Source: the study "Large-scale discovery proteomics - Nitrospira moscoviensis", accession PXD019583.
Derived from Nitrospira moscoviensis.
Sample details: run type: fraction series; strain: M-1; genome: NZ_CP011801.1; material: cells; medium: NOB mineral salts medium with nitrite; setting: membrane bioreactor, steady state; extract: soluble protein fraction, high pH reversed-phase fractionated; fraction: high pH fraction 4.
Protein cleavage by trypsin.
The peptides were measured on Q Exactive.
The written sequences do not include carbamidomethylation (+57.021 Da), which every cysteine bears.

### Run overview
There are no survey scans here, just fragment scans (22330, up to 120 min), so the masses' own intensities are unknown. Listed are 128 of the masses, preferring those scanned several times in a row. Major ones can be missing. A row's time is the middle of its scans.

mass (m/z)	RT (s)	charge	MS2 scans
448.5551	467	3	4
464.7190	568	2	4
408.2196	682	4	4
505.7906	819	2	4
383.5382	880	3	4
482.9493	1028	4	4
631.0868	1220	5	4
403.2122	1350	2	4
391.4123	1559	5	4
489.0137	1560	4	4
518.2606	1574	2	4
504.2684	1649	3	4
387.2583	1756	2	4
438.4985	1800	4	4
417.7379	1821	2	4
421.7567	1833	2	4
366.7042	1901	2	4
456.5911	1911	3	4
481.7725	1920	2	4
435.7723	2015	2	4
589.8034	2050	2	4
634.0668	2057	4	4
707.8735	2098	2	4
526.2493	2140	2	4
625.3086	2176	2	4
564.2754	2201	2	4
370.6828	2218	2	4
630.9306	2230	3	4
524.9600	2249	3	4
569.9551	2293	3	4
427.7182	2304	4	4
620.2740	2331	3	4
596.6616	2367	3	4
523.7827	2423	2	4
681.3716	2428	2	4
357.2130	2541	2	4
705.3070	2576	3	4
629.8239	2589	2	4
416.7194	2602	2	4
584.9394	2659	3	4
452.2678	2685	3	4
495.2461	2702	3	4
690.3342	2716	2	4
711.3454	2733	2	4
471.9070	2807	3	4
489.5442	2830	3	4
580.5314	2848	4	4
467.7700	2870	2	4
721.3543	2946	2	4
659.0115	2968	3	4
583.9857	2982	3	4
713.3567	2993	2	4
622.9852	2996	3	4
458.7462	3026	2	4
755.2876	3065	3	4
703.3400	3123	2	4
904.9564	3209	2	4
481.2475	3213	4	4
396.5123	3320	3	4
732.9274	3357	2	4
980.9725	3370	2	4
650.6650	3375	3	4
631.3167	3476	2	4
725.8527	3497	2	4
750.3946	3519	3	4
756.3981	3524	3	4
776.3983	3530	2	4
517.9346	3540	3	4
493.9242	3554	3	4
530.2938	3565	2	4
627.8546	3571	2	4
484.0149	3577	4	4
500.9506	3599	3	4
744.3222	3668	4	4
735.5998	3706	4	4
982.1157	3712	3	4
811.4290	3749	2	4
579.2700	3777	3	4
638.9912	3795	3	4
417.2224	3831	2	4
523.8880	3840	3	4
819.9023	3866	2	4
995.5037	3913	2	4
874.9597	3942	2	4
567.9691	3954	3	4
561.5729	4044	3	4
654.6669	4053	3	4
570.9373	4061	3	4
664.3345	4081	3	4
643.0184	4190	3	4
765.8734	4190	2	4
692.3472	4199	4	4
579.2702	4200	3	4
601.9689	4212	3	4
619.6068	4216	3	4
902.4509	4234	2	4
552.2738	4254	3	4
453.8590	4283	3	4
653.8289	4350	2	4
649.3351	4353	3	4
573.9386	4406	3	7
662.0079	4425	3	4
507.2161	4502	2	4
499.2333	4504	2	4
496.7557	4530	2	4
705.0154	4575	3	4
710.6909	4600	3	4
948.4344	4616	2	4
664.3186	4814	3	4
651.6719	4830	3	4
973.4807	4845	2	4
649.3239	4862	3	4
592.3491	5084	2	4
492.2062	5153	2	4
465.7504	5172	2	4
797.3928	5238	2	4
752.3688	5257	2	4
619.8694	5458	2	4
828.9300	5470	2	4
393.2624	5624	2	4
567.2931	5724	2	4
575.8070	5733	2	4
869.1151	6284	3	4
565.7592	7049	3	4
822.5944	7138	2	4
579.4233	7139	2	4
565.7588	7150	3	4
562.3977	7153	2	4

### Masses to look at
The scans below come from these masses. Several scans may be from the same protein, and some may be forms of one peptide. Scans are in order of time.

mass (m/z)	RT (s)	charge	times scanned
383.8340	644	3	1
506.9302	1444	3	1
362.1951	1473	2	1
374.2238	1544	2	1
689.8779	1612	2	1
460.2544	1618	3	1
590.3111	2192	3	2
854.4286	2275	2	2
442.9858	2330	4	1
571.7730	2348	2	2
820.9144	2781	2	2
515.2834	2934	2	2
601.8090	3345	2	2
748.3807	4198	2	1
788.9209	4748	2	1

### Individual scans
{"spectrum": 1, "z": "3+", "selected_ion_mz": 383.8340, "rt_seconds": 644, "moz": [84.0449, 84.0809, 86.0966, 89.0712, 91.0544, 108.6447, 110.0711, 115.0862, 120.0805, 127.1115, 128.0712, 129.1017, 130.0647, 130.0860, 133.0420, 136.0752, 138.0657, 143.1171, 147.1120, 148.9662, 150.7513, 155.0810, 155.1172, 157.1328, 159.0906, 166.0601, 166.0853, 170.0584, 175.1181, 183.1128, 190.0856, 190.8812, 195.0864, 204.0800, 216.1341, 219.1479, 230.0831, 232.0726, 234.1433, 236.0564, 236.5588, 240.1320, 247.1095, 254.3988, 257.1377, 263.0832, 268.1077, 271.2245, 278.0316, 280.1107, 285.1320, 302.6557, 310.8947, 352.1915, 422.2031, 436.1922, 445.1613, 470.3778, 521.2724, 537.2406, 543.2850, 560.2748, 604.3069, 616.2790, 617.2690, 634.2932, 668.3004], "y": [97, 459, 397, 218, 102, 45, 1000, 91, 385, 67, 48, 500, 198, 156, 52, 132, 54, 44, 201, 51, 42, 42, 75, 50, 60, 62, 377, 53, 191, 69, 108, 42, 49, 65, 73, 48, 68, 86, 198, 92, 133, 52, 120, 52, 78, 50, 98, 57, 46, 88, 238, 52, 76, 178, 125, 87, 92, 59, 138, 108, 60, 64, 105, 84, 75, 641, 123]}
Interpreted peaks:
immonium H: 110.0711
immonium F: 120.0805
immonium C(cam): 133.0420
y1: 175.1181
a2: 204.0800
b2: 232.0726
y3: 436.1922
internal CFH: 445.1613
y4: 537.2406
y5-H2O: 616.2790
y5-NH3: 617.2690
y5: 634.2932
Rank 1: ACFHPTCTR - secure

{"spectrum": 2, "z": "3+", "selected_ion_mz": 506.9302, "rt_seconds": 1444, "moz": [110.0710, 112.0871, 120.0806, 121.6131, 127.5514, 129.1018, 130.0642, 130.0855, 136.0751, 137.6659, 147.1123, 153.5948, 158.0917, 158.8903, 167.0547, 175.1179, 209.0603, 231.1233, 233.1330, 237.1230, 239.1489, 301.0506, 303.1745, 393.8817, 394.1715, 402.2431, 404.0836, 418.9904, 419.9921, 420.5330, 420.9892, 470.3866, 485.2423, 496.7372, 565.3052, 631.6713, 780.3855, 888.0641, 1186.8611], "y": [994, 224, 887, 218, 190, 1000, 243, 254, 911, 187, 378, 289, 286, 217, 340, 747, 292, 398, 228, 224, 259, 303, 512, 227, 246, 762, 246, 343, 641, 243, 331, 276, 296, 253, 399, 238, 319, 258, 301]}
Interpreted peaks:
immonium H: 110.0710
immonium R-NH3: 112.0871
immonium F: 120.0806
immonium Y: 136.0751
y1-NH3: 158.0917
y1: 175.1179
b2-H2O: 239.1489
y2: 303.1745
y3: 402.2431
y4: 565.3052
Rank 1: QKHPTFNTYVQR - probable

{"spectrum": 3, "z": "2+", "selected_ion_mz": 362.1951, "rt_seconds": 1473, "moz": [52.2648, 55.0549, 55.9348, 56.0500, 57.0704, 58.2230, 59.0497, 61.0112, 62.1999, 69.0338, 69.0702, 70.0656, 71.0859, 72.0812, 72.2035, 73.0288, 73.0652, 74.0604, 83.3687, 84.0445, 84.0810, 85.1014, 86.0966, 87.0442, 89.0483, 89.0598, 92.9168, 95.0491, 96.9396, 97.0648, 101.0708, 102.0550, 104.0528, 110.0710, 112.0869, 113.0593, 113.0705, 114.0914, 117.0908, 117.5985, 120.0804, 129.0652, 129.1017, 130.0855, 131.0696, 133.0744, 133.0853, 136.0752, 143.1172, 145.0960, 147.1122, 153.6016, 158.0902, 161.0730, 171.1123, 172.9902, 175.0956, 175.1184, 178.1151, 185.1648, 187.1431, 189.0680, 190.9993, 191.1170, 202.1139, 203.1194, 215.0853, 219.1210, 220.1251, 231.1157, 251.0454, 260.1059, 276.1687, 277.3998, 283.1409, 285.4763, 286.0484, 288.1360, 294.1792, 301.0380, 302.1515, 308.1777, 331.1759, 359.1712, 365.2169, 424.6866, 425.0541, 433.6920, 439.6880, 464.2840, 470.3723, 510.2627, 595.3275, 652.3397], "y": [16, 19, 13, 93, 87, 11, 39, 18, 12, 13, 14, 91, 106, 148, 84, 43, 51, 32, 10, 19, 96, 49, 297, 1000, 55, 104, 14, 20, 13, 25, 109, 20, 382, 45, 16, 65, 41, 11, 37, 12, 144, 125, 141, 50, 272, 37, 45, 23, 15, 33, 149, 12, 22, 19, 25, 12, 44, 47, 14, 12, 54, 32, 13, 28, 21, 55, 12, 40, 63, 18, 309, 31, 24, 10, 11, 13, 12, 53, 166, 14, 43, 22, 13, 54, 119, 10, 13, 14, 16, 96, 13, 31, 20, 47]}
Interpreted peaks:
immonium V: 72.0812
immonium K-NH3: 84.0810
a2: 101.0708
immonium M: 104.0528
immonium F: 120.0804
b2: 129.0652
y1-H2O: 129.1017
y1-NH3: 130.0855
y1: 147.1122
b3: 260.1059
y2-H2O: 276.1687
internal GMV: 288.1360
y2: 294.1792
internal MVA: 302.1515
a4: 331.1759
b4: 359.1712
y3: 365.2169
y4: 464.2840
y5: 595.3275
y6: 652.3397
Rank 1: AGMVAFK - secure

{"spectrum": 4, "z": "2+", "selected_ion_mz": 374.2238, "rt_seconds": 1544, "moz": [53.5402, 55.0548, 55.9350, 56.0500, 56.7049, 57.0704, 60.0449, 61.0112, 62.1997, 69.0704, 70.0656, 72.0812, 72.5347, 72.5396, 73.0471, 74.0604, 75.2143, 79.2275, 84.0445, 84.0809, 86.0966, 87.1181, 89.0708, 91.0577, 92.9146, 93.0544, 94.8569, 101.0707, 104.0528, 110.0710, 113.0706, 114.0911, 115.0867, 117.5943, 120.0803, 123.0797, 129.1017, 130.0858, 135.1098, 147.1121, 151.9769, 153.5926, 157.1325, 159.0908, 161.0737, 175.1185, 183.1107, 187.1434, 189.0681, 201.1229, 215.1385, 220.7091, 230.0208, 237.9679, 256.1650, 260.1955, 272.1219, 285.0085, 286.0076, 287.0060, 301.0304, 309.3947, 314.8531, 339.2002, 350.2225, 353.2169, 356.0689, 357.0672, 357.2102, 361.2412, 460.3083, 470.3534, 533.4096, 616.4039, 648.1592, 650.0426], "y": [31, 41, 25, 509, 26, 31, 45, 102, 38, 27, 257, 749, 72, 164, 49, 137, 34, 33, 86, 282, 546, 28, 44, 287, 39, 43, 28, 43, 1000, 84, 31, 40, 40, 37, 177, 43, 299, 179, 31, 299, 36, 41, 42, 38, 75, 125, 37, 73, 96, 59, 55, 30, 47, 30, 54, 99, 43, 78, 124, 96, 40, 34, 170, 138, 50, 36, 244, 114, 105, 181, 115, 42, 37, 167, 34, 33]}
Interpreted peaks:
immonium V: 72.0812
immonium T: 74.0604
immonium K-NH3: 84.0809
immonium L/I: 86.0966
immonium M: 104.0528
y1-H2O: 129.1017
y1-NH3: 130.0858
y1: 147.1121
a2: 161.0737
b2: 189.0681
internal GVV: 256.1650
y2: 260.1955
internal GVVT: 357.2102
y3: 361.2412
y4: 460.3083
y6: 616.4039
Rank 1: MGVVTIK - secure

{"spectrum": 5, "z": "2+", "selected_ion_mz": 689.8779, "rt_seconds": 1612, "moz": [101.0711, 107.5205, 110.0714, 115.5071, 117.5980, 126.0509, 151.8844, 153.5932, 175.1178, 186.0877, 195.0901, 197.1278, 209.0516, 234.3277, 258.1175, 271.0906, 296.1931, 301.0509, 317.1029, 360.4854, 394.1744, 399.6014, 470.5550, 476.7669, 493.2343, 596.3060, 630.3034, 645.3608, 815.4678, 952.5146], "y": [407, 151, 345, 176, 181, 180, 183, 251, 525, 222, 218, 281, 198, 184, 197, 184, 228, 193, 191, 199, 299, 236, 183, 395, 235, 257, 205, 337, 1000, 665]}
Interpreted peaks:
immonium Q: 101.0711
immonium H: 110.0714
y1: 175.1178
internal GQ: 186.0877
y9++: 476.7669
y11-NH3++: 596.3060
y6: 645.3608
y8: 815.4678
Rank 1: LGQQHGLSAQALR - probable

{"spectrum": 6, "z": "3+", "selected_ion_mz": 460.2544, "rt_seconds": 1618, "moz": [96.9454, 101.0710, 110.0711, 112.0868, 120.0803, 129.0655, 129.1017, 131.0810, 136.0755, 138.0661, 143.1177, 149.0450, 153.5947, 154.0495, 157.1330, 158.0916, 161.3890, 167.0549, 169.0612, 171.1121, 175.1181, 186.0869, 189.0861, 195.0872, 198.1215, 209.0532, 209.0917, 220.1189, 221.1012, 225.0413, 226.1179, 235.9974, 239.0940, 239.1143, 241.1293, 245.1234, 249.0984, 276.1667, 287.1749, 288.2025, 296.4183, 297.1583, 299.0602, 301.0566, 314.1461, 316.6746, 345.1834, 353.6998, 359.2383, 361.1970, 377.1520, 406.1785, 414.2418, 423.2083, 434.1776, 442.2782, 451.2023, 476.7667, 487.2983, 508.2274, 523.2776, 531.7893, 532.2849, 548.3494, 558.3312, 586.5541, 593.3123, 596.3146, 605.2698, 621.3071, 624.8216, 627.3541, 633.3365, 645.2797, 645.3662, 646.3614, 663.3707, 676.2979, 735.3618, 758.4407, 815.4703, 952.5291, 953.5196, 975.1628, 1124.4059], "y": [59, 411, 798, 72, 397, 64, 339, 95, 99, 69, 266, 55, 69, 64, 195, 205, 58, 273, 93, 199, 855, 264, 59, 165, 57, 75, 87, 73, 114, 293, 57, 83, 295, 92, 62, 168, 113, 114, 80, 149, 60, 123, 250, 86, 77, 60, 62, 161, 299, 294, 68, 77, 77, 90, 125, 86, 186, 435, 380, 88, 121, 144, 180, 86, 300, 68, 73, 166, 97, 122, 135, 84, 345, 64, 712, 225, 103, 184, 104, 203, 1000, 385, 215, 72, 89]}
Same neutral mass as scan 5, in a different charge state and at about the same time. Shared peaks include scan 5's y1, y6, y8 and y9++.
Interpreted peaks:
immonium Q: 101.0710
immonium H: 110.0711
immonium R-NH3: 112.0868
a2: 143.1177
y1-NH3: 158.0916
b2: 171.1121
y1: 175.1181
internal GQ: 186.0869
internal HG: 195.0872
y2: 288.2025
internal GQQ: 314.1461
y3: 359.2383
internal GQQH: 451.2023
y9++: 476.7667
y4: 487.2983
y10-H2O++: 531.7893
y10-NH3++: 532.2849
y5: 558.3312
a6: 593.3123
y11-NH3++: 596.3146
b6: 621.3071
y12-NH3++: 624.8216
y6-H2O: 627.3541
y12++: 633.3365
y6: 645.3662
y8: 815.4703
y9: 952.5291
Rank 1: LGQQHGLSAQALR - secure

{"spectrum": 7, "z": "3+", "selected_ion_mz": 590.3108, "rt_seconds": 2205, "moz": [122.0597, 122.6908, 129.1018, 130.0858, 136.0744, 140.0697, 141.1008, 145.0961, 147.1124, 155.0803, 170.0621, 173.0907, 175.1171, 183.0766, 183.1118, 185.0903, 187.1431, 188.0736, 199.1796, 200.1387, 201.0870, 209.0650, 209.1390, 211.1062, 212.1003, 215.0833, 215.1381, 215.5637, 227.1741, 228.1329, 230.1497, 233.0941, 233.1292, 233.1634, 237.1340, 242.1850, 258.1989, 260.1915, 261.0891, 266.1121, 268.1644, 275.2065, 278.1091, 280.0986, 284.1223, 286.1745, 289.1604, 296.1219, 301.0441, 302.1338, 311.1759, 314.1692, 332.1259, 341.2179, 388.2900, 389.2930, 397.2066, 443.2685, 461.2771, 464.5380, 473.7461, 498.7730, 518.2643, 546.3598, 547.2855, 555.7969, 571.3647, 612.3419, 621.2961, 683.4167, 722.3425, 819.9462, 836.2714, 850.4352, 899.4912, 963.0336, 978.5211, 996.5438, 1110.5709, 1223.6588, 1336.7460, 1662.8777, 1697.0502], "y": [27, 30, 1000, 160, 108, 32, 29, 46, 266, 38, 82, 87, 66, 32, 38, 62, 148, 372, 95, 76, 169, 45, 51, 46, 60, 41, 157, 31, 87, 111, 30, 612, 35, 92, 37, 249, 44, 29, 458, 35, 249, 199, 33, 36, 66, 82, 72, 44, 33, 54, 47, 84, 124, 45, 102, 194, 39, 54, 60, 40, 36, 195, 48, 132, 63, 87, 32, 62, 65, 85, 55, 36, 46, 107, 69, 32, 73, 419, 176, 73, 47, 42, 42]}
Interpreted peaks:
y1-H2O: 129.1018
y1-NH3: 130.0858
y1: 147.1124
a2: 233.0941
b2: 261.0891
internal ATL-H2O: 268.1644
y2: 275.2065
internal EAT-H2O: 284.1223
internal ATL: 286.1745
internal EAT: 302.1338
b3: 332.1259
internal LLN: 341.2179
y9++: 498.7730
y5: 546.3598
y10-NH3++: 547.2855
y10++: 555.7969
y11++: 612.3419
internal PSEHGL: 621.2961
y6: 683.4167
y8: 899.4912
y9: 996.5438
y11: 1223.6588
y12: 1336.7460
Rank 1: MEATLLNPSEHGLTKK - secure

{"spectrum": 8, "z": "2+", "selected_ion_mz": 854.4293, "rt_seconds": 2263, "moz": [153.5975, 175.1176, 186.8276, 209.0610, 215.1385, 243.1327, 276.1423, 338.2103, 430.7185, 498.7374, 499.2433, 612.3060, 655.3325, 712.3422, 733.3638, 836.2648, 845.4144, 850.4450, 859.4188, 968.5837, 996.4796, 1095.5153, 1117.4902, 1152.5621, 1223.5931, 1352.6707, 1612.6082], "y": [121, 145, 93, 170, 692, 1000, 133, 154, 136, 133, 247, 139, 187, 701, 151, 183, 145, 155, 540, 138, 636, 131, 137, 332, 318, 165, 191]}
Interpreted peaks:
y1: 175.1176
a2: 215.1385
b2: 243.1327
b3-H2O: 338.2103
y8++: 498.7374
y11++: 612.3060
y5: 655.3325
y6: 712.3422
y13++: 733.3638
p-H2O++: 845.4144
y7: 859.4188
y8: 996.4796
y10: 1152.5621
y11: 1223.5931
y12: 1352.6707
Rank 1: ELLEAGVHFGHQTNR - secure

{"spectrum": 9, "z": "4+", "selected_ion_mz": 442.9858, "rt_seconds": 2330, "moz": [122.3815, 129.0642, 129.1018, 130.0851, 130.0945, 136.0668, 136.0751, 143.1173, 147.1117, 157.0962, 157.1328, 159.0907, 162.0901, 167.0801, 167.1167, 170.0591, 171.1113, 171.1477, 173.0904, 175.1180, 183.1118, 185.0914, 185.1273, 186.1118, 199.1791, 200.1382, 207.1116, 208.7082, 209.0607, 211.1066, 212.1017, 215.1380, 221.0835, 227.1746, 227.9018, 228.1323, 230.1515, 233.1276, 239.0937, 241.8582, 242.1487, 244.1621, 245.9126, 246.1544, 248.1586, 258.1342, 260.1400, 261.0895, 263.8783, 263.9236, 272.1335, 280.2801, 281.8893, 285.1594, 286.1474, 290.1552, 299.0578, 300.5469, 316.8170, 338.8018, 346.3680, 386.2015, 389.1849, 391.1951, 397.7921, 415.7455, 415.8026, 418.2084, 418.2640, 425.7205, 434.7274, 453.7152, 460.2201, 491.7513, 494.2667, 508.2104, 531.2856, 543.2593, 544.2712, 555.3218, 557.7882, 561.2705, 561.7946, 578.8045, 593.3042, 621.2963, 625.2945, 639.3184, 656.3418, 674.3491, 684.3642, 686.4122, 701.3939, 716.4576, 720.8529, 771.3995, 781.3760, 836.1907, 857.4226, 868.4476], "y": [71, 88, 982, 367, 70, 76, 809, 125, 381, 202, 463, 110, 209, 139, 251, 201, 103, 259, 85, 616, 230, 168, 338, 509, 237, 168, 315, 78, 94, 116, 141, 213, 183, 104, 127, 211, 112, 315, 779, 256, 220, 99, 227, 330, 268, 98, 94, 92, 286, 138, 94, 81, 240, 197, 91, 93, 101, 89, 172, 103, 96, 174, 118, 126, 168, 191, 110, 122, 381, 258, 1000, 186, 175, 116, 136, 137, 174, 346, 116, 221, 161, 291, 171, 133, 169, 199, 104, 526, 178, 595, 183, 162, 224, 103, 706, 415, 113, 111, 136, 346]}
Interpreted peaks:
y1-H2O: 129.1018
y1-NH3: 130.0851
y1: 147.1117
y2-H2O: 230.1515
y2: 248.1586
b2: 260.1400
b5-H2O++: 272.1335
y8+++: 290.1552
y7++: 386.2015
b3: 389.1849
y4: 418.2640
y8-H2O++: 425.7205
y8++: 434.7274
b4: 460.2201
y9++: 491.7513
internal PSEHG: 508.2104
b5-H2O: 543.2593
y5: 555.3218
b5: 561.2705
internal PSEHGL: 621.2963
b6-H2O: 656.3418
b6: 674.3491
y6: 684.3642
y7: 771.3995
y8: 868.4476
Rank 1: KMEATLLNPSEHGLTK - secure

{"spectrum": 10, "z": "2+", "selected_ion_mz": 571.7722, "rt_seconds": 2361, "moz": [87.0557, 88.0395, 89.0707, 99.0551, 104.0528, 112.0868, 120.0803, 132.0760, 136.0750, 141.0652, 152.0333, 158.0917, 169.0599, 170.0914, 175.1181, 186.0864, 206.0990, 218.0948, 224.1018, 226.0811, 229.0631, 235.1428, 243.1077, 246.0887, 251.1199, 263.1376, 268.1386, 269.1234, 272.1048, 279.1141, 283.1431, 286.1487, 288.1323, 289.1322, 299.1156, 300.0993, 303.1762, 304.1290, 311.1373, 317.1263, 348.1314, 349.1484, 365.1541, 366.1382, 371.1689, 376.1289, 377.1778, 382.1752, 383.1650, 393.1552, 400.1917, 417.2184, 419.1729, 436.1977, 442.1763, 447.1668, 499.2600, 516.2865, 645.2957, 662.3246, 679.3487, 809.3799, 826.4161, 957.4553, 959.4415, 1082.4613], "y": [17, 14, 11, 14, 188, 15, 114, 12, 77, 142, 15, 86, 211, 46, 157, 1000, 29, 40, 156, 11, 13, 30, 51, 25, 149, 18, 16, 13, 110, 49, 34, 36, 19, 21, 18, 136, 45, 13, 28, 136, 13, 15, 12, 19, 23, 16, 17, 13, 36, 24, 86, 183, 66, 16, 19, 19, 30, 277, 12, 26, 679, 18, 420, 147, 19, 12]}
Interpreted peaks:
immonium N: 87.0557
immonium M: 104.0528
immonium R-NH3: 112.0868
immonium F: 120.0803
immonium Y: 136.0750
a2: 158.0917
b2-NH3: 169.0599
y1: 175.1181
b2: 186.0864
internal NM-CO: 218.0948
internal YV-CO: 235.1428
internal NQ: 243.1077
internal NM: 246.0887
internal MF-CO: 251.1199
internal YV: 263.1376
internal MF: 279.1141
internal FY-CO: 283.1431
y2-NH3: 286.1487
a3: 289.1322
b3-H2O: 299.1156
b3-NH3: 300.0993
y2: 303.1762
internal FY: 311.1373
b3: 317.1263
internal YVN: 377.1778
internal NMF: 393.1552
y3-NH3: 400.1917
y3: 417.2184
internal MFY: 442.1763
b4-NH3: 447.1668
y4-NH3: 499.2600
y4: 516.2865
y5-NH3: 662.3246
y5: 679.3487
y6: 826.4161
y7: 957.4553
Rank 1: ANMFYVNQR - secure

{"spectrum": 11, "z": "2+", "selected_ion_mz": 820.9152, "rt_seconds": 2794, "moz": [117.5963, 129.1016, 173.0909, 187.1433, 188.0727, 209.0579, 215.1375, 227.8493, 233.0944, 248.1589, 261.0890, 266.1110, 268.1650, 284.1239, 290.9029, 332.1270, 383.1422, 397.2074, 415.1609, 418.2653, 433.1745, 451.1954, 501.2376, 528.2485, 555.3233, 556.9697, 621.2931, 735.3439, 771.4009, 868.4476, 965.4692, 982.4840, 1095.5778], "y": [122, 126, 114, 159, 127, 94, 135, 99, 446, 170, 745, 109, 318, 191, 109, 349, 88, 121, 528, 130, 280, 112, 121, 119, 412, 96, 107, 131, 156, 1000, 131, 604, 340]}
Compared with scan 7, the neutral mass is about 128.09 Da lighter. Recurring here: scan 7's b2 and b3. Moved by the same mass: that scan's y5 to 418.2653 (y4 here), y6 to 555.3233 (y5 here), y8 to 771.4009 (y7 here), y9 to 868.4476 (y8 here), y11 to 1095.5778 (y10 here).
Interpreted peaks:
y1-H2O: 129.1016
internal AT: 173.0909
internal TL-CO: 187.1433
internal TL: 215.1375
a2: 233.0944
y2: 248.1589
b2: 261.0890
b3: 332.1270
b4-H2O: 415.1609
y4: 418.2653
b4: 433.1745
internal PSEH: 451.1954
b5-H2O: 528.2485
y5: 555.3233
internal PSEHGL: 621.2931
y7: 771.4009
y8: 868.4476
y9-NH3: 965.4692
y9: 982.4840
y10: 1095.5778
Rank 1: MEATLLNPSEHGLTK - secure

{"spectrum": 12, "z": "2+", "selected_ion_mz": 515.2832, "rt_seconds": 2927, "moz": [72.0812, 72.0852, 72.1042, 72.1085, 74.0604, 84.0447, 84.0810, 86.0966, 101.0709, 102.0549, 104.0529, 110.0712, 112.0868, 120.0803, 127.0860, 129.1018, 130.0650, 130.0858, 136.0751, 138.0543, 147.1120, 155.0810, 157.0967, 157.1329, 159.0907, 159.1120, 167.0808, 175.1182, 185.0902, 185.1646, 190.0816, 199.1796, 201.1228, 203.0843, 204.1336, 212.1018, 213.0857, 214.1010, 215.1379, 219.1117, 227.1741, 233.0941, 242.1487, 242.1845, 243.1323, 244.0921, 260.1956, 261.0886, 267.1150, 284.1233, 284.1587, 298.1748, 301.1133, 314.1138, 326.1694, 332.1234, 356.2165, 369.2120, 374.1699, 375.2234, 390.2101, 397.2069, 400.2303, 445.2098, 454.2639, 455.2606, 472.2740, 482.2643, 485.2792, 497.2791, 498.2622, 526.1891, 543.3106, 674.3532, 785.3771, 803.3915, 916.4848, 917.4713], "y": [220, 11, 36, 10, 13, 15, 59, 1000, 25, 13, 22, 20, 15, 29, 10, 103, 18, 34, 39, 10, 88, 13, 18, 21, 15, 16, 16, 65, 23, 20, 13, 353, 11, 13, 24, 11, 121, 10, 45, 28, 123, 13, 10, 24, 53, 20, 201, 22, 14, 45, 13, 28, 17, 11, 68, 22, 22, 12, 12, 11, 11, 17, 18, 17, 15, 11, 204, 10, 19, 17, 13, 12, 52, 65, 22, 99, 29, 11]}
Interpreted peaks:
immonium E-H2O: 84.0447
immonium K-NH3: 84.0810
immonium L/I: 86.0966
immonium E: 102.0549
immonium M: 104.0529
y1-H2O: 129.1018
y1-NH3: 130.0858
y1: 147.1120
internal PD-CO: 185.0902
a2: 199.1796
internal MA: 203.0843
internal PD: 213.0857
internal LE-CO: 215.1379
b2: 227.1741
internal EM-CO: 233.0941
y2-H2O: 242.1845
internal LE: 243.1323
y2: 260.1956
internal EM: 261.0886
internal APD: 284.1233
internal EMA-H2O: 314.1138
internal PDI: 326.1694
internal EMA: 332.1234
b3: 356.2165
internal LEM: 374.1699
y3: 375.2234
internal APDI: 397.2069
internal LEMA: 445.2098
y4-H2O: 454.2639
y4: 472.2740
y5: 543.3106
y6: 674.3532
y7-H2O: 785.3771
y7: 803.3915
y8: 916.4848
Rank 1: ILEMAPDIK - secure

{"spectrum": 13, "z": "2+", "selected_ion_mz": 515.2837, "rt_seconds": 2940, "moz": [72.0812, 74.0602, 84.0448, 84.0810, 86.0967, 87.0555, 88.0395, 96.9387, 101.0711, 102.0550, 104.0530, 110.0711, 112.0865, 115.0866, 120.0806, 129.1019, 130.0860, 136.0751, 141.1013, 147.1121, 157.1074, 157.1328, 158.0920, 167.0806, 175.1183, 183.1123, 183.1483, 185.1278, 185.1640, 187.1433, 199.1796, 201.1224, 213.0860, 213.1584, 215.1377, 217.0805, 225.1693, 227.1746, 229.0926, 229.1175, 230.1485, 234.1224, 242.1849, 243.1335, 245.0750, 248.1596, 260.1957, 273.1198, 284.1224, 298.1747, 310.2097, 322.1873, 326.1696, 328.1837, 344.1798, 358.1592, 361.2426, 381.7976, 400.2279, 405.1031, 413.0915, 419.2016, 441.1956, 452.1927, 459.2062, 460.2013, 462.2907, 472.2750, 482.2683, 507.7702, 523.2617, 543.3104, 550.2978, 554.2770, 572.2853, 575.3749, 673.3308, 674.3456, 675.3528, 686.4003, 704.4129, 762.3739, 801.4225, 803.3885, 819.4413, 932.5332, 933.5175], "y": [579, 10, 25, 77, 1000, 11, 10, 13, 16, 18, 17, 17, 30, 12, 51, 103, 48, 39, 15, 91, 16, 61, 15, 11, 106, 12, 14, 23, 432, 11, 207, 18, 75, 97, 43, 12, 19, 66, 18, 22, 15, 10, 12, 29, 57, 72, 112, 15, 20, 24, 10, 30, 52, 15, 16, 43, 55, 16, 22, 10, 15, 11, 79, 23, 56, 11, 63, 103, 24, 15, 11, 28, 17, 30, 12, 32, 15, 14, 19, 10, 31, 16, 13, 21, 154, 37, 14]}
Same precursor as scan 12 and at about the same time. The peaks in common include that scan's b2, y1, y2, y4, y5, y6 and y7.
Interpreted peaks:
immonium E-H2O: 84.0448
immonium K-NH3: 84.0810
immonium L/I: 86.0967
immonium D: 88.0395
immonium E: 102.0550
immonium M: 104.0530
y1-H2O: 129.1019
y1-NH3: 130.0860
y1: 147.1121
a2: 199.1796
b2: 227.1746
y2-H2O: 242.1849
y2: 260.1957
internal APD: 284.1224
internal PDI: 326.1696
y4: 472.2750
y5: 543.3104
y6: 674.3456
y7: 803.3885
Rank 1: ILEMAPDIK - secure

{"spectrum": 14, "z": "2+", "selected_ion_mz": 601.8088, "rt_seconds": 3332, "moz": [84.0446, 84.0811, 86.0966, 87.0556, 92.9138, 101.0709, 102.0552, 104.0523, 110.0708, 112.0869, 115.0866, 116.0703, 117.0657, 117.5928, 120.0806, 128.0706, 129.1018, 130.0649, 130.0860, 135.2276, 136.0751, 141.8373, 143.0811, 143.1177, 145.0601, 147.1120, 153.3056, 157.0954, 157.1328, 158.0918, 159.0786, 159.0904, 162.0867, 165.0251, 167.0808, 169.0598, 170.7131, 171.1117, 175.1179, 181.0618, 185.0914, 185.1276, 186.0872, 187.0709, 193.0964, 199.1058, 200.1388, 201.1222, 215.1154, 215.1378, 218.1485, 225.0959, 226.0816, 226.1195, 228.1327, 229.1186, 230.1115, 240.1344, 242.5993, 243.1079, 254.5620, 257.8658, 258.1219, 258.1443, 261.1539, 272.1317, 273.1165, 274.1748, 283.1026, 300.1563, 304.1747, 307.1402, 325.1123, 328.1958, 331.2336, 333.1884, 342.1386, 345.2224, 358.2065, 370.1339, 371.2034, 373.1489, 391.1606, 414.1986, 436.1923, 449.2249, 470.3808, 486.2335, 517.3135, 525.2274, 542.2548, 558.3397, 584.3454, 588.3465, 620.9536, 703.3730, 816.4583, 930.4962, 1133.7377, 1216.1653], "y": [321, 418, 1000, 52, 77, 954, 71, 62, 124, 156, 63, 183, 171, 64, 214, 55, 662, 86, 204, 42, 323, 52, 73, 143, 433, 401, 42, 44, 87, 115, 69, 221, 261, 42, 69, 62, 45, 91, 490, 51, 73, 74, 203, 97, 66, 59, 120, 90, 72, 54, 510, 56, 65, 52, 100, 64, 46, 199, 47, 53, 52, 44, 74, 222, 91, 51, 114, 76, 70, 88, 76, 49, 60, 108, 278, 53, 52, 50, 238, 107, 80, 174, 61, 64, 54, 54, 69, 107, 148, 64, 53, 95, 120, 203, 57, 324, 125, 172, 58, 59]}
Interpreted peaks:
immonium Q-NH3: 84.0446
immonium K-NH3: 84.0811
immonium L/I: 86.0966
immonium N: 87.0556
immonium Q: 101.0709
a2: 117.0657
y1-H2O: 129.1018
y1-NH3: 130.0860
b2: 145.0601
y1: 147.1120
immonium W: 159.0904
y2-H2O: 200.1388
y2-NH3: 201.1222
y2: 218.1485
b3: 273.1165
internal LDA: 300.1563
y3: 331.2336
b4-NH3: 370.1339
internal AWL: 371.2034
internal DAW: 373.1489
internal NLDA: 414.1986
internal LDAW: 486.2335
y4: 517.3135
y5: 588.3465
y6: 703.3730
y7: 816.4583
y8: 930.4962
Rank 1: SGQNLDAWLAK - secure

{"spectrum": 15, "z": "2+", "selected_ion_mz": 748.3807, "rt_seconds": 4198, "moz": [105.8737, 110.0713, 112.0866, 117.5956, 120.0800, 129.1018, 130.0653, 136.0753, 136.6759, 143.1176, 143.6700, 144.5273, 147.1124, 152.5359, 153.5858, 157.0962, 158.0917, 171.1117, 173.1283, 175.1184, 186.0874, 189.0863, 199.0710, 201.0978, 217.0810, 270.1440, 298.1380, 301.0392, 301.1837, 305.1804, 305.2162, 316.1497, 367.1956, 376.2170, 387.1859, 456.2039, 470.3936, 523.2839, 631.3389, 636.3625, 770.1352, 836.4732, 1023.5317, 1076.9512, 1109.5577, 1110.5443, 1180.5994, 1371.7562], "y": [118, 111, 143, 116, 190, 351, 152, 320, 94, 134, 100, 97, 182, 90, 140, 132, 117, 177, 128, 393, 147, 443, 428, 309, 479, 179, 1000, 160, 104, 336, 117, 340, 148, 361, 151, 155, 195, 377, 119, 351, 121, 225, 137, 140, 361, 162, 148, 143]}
Interpreted peaks:
immonium F: 120.0800
y1-H2O: 129.1018
internal VA-CO: 143.1176
y1: 147.1124
internal VA: 171.1117
a2: 189.0863
b2-H2O: 199.0710
b2: 217.0810
b3-H2O: 298.1380
y3: 305.1804
b3: 316.1497
y4: 376.2170
b4: 387.1859
b5-H2O: 456.2039
y5: 523.2839
y13-H2O++: 631.3389
y6: 636.3625
y8: 836.4732
y12: 1180.5994
Rank 1: DTVASGESILFAGTK - secure

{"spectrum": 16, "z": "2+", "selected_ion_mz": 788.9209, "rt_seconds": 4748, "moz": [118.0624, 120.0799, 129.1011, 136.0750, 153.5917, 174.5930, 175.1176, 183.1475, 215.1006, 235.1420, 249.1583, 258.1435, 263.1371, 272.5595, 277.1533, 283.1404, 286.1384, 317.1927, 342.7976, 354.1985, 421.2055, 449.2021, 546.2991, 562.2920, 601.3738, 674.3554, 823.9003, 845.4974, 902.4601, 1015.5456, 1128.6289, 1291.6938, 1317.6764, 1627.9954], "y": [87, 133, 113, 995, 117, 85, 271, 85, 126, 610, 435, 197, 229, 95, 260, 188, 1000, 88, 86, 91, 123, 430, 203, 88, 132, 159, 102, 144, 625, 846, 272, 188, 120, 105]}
Interpreted peaks:
immonium Y: 136.0750
y1: 175.1176
internal IY-CO: 249.1583
a3: 258.1435
internal IY: 277.1533
b3: 286.1384
y3: 317.1927
a4: 421.2055
b4: 449.2021
y5: 546.2991
b5: 562.2920
y6: 674.3554
y8: 902.4601
y9: 1015.5456
y10: 1128.6289
y11: 1291.6938
Rank 1: N(+0.98)GIYIIDLQQTAAR - probable

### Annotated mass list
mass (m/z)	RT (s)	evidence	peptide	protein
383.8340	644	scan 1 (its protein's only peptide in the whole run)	ACFHPTCTR	lipopolysaccharide heptosyltransferase II (A0A0K2GG35) (rests on one peptide)
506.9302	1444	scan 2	QKHPTFNTYVQR	Putative Murein hydrolase EnvC (A0A0K2GG90)
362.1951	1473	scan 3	AGMVAFK	Putative Murein hydrolase EnvC (A0A0K2GG90)
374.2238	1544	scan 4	MGVVTIK	rpsB
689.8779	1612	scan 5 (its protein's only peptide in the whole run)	LGQQHGLSAQALR	Phytanoyl-CoA dioxygenase (A0A0K2GB10) (rests on one peptide)
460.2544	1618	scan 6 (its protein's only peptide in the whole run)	LGQQHGLSAQALR	Phytanoyl-CoA dioxygenase (A0A0K2GB10) (rests on one peptide)
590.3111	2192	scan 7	MEATLLNPSEHGLTKK	rpsB
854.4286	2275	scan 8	ELLEAGVHFGHQTNR	rpsB
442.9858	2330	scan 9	KMEATLLNPSEHGLTK	rpsB
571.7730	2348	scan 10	ANMFYVNQR	rpsB
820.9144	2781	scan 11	MEATLLNPSEHGLTK	rpsB
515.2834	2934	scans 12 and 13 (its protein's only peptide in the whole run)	ILEMAPDIK	rnhC (rests on one peptide)
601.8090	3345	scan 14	SGQNLDAWLAK	BFN domain-containing protein (A0A0K2GB60)
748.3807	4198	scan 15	DTVASGESILFAGTK	rpsB
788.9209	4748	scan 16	N(+0.98)GIYIIDLQQTAAR	rpsB

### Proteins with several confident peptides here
- Scans 2 and 3: 2 peptides of Putative Murein hydrolase EnvC (NITMOv2_3559, A0A0K2GG90). These scans cover residues 184-190 and 282-293 of its 393 residues.
- Scans 4, 7, 8, 9, 10, 11, 15 and 16: 8 peptides of Small ribosomal subunit protein uS2 (rpsB, A0A0K2GB56). These scans cover residues 1-22, 36-49, 59-73, 87-95 and 116-132 of its 257 residues.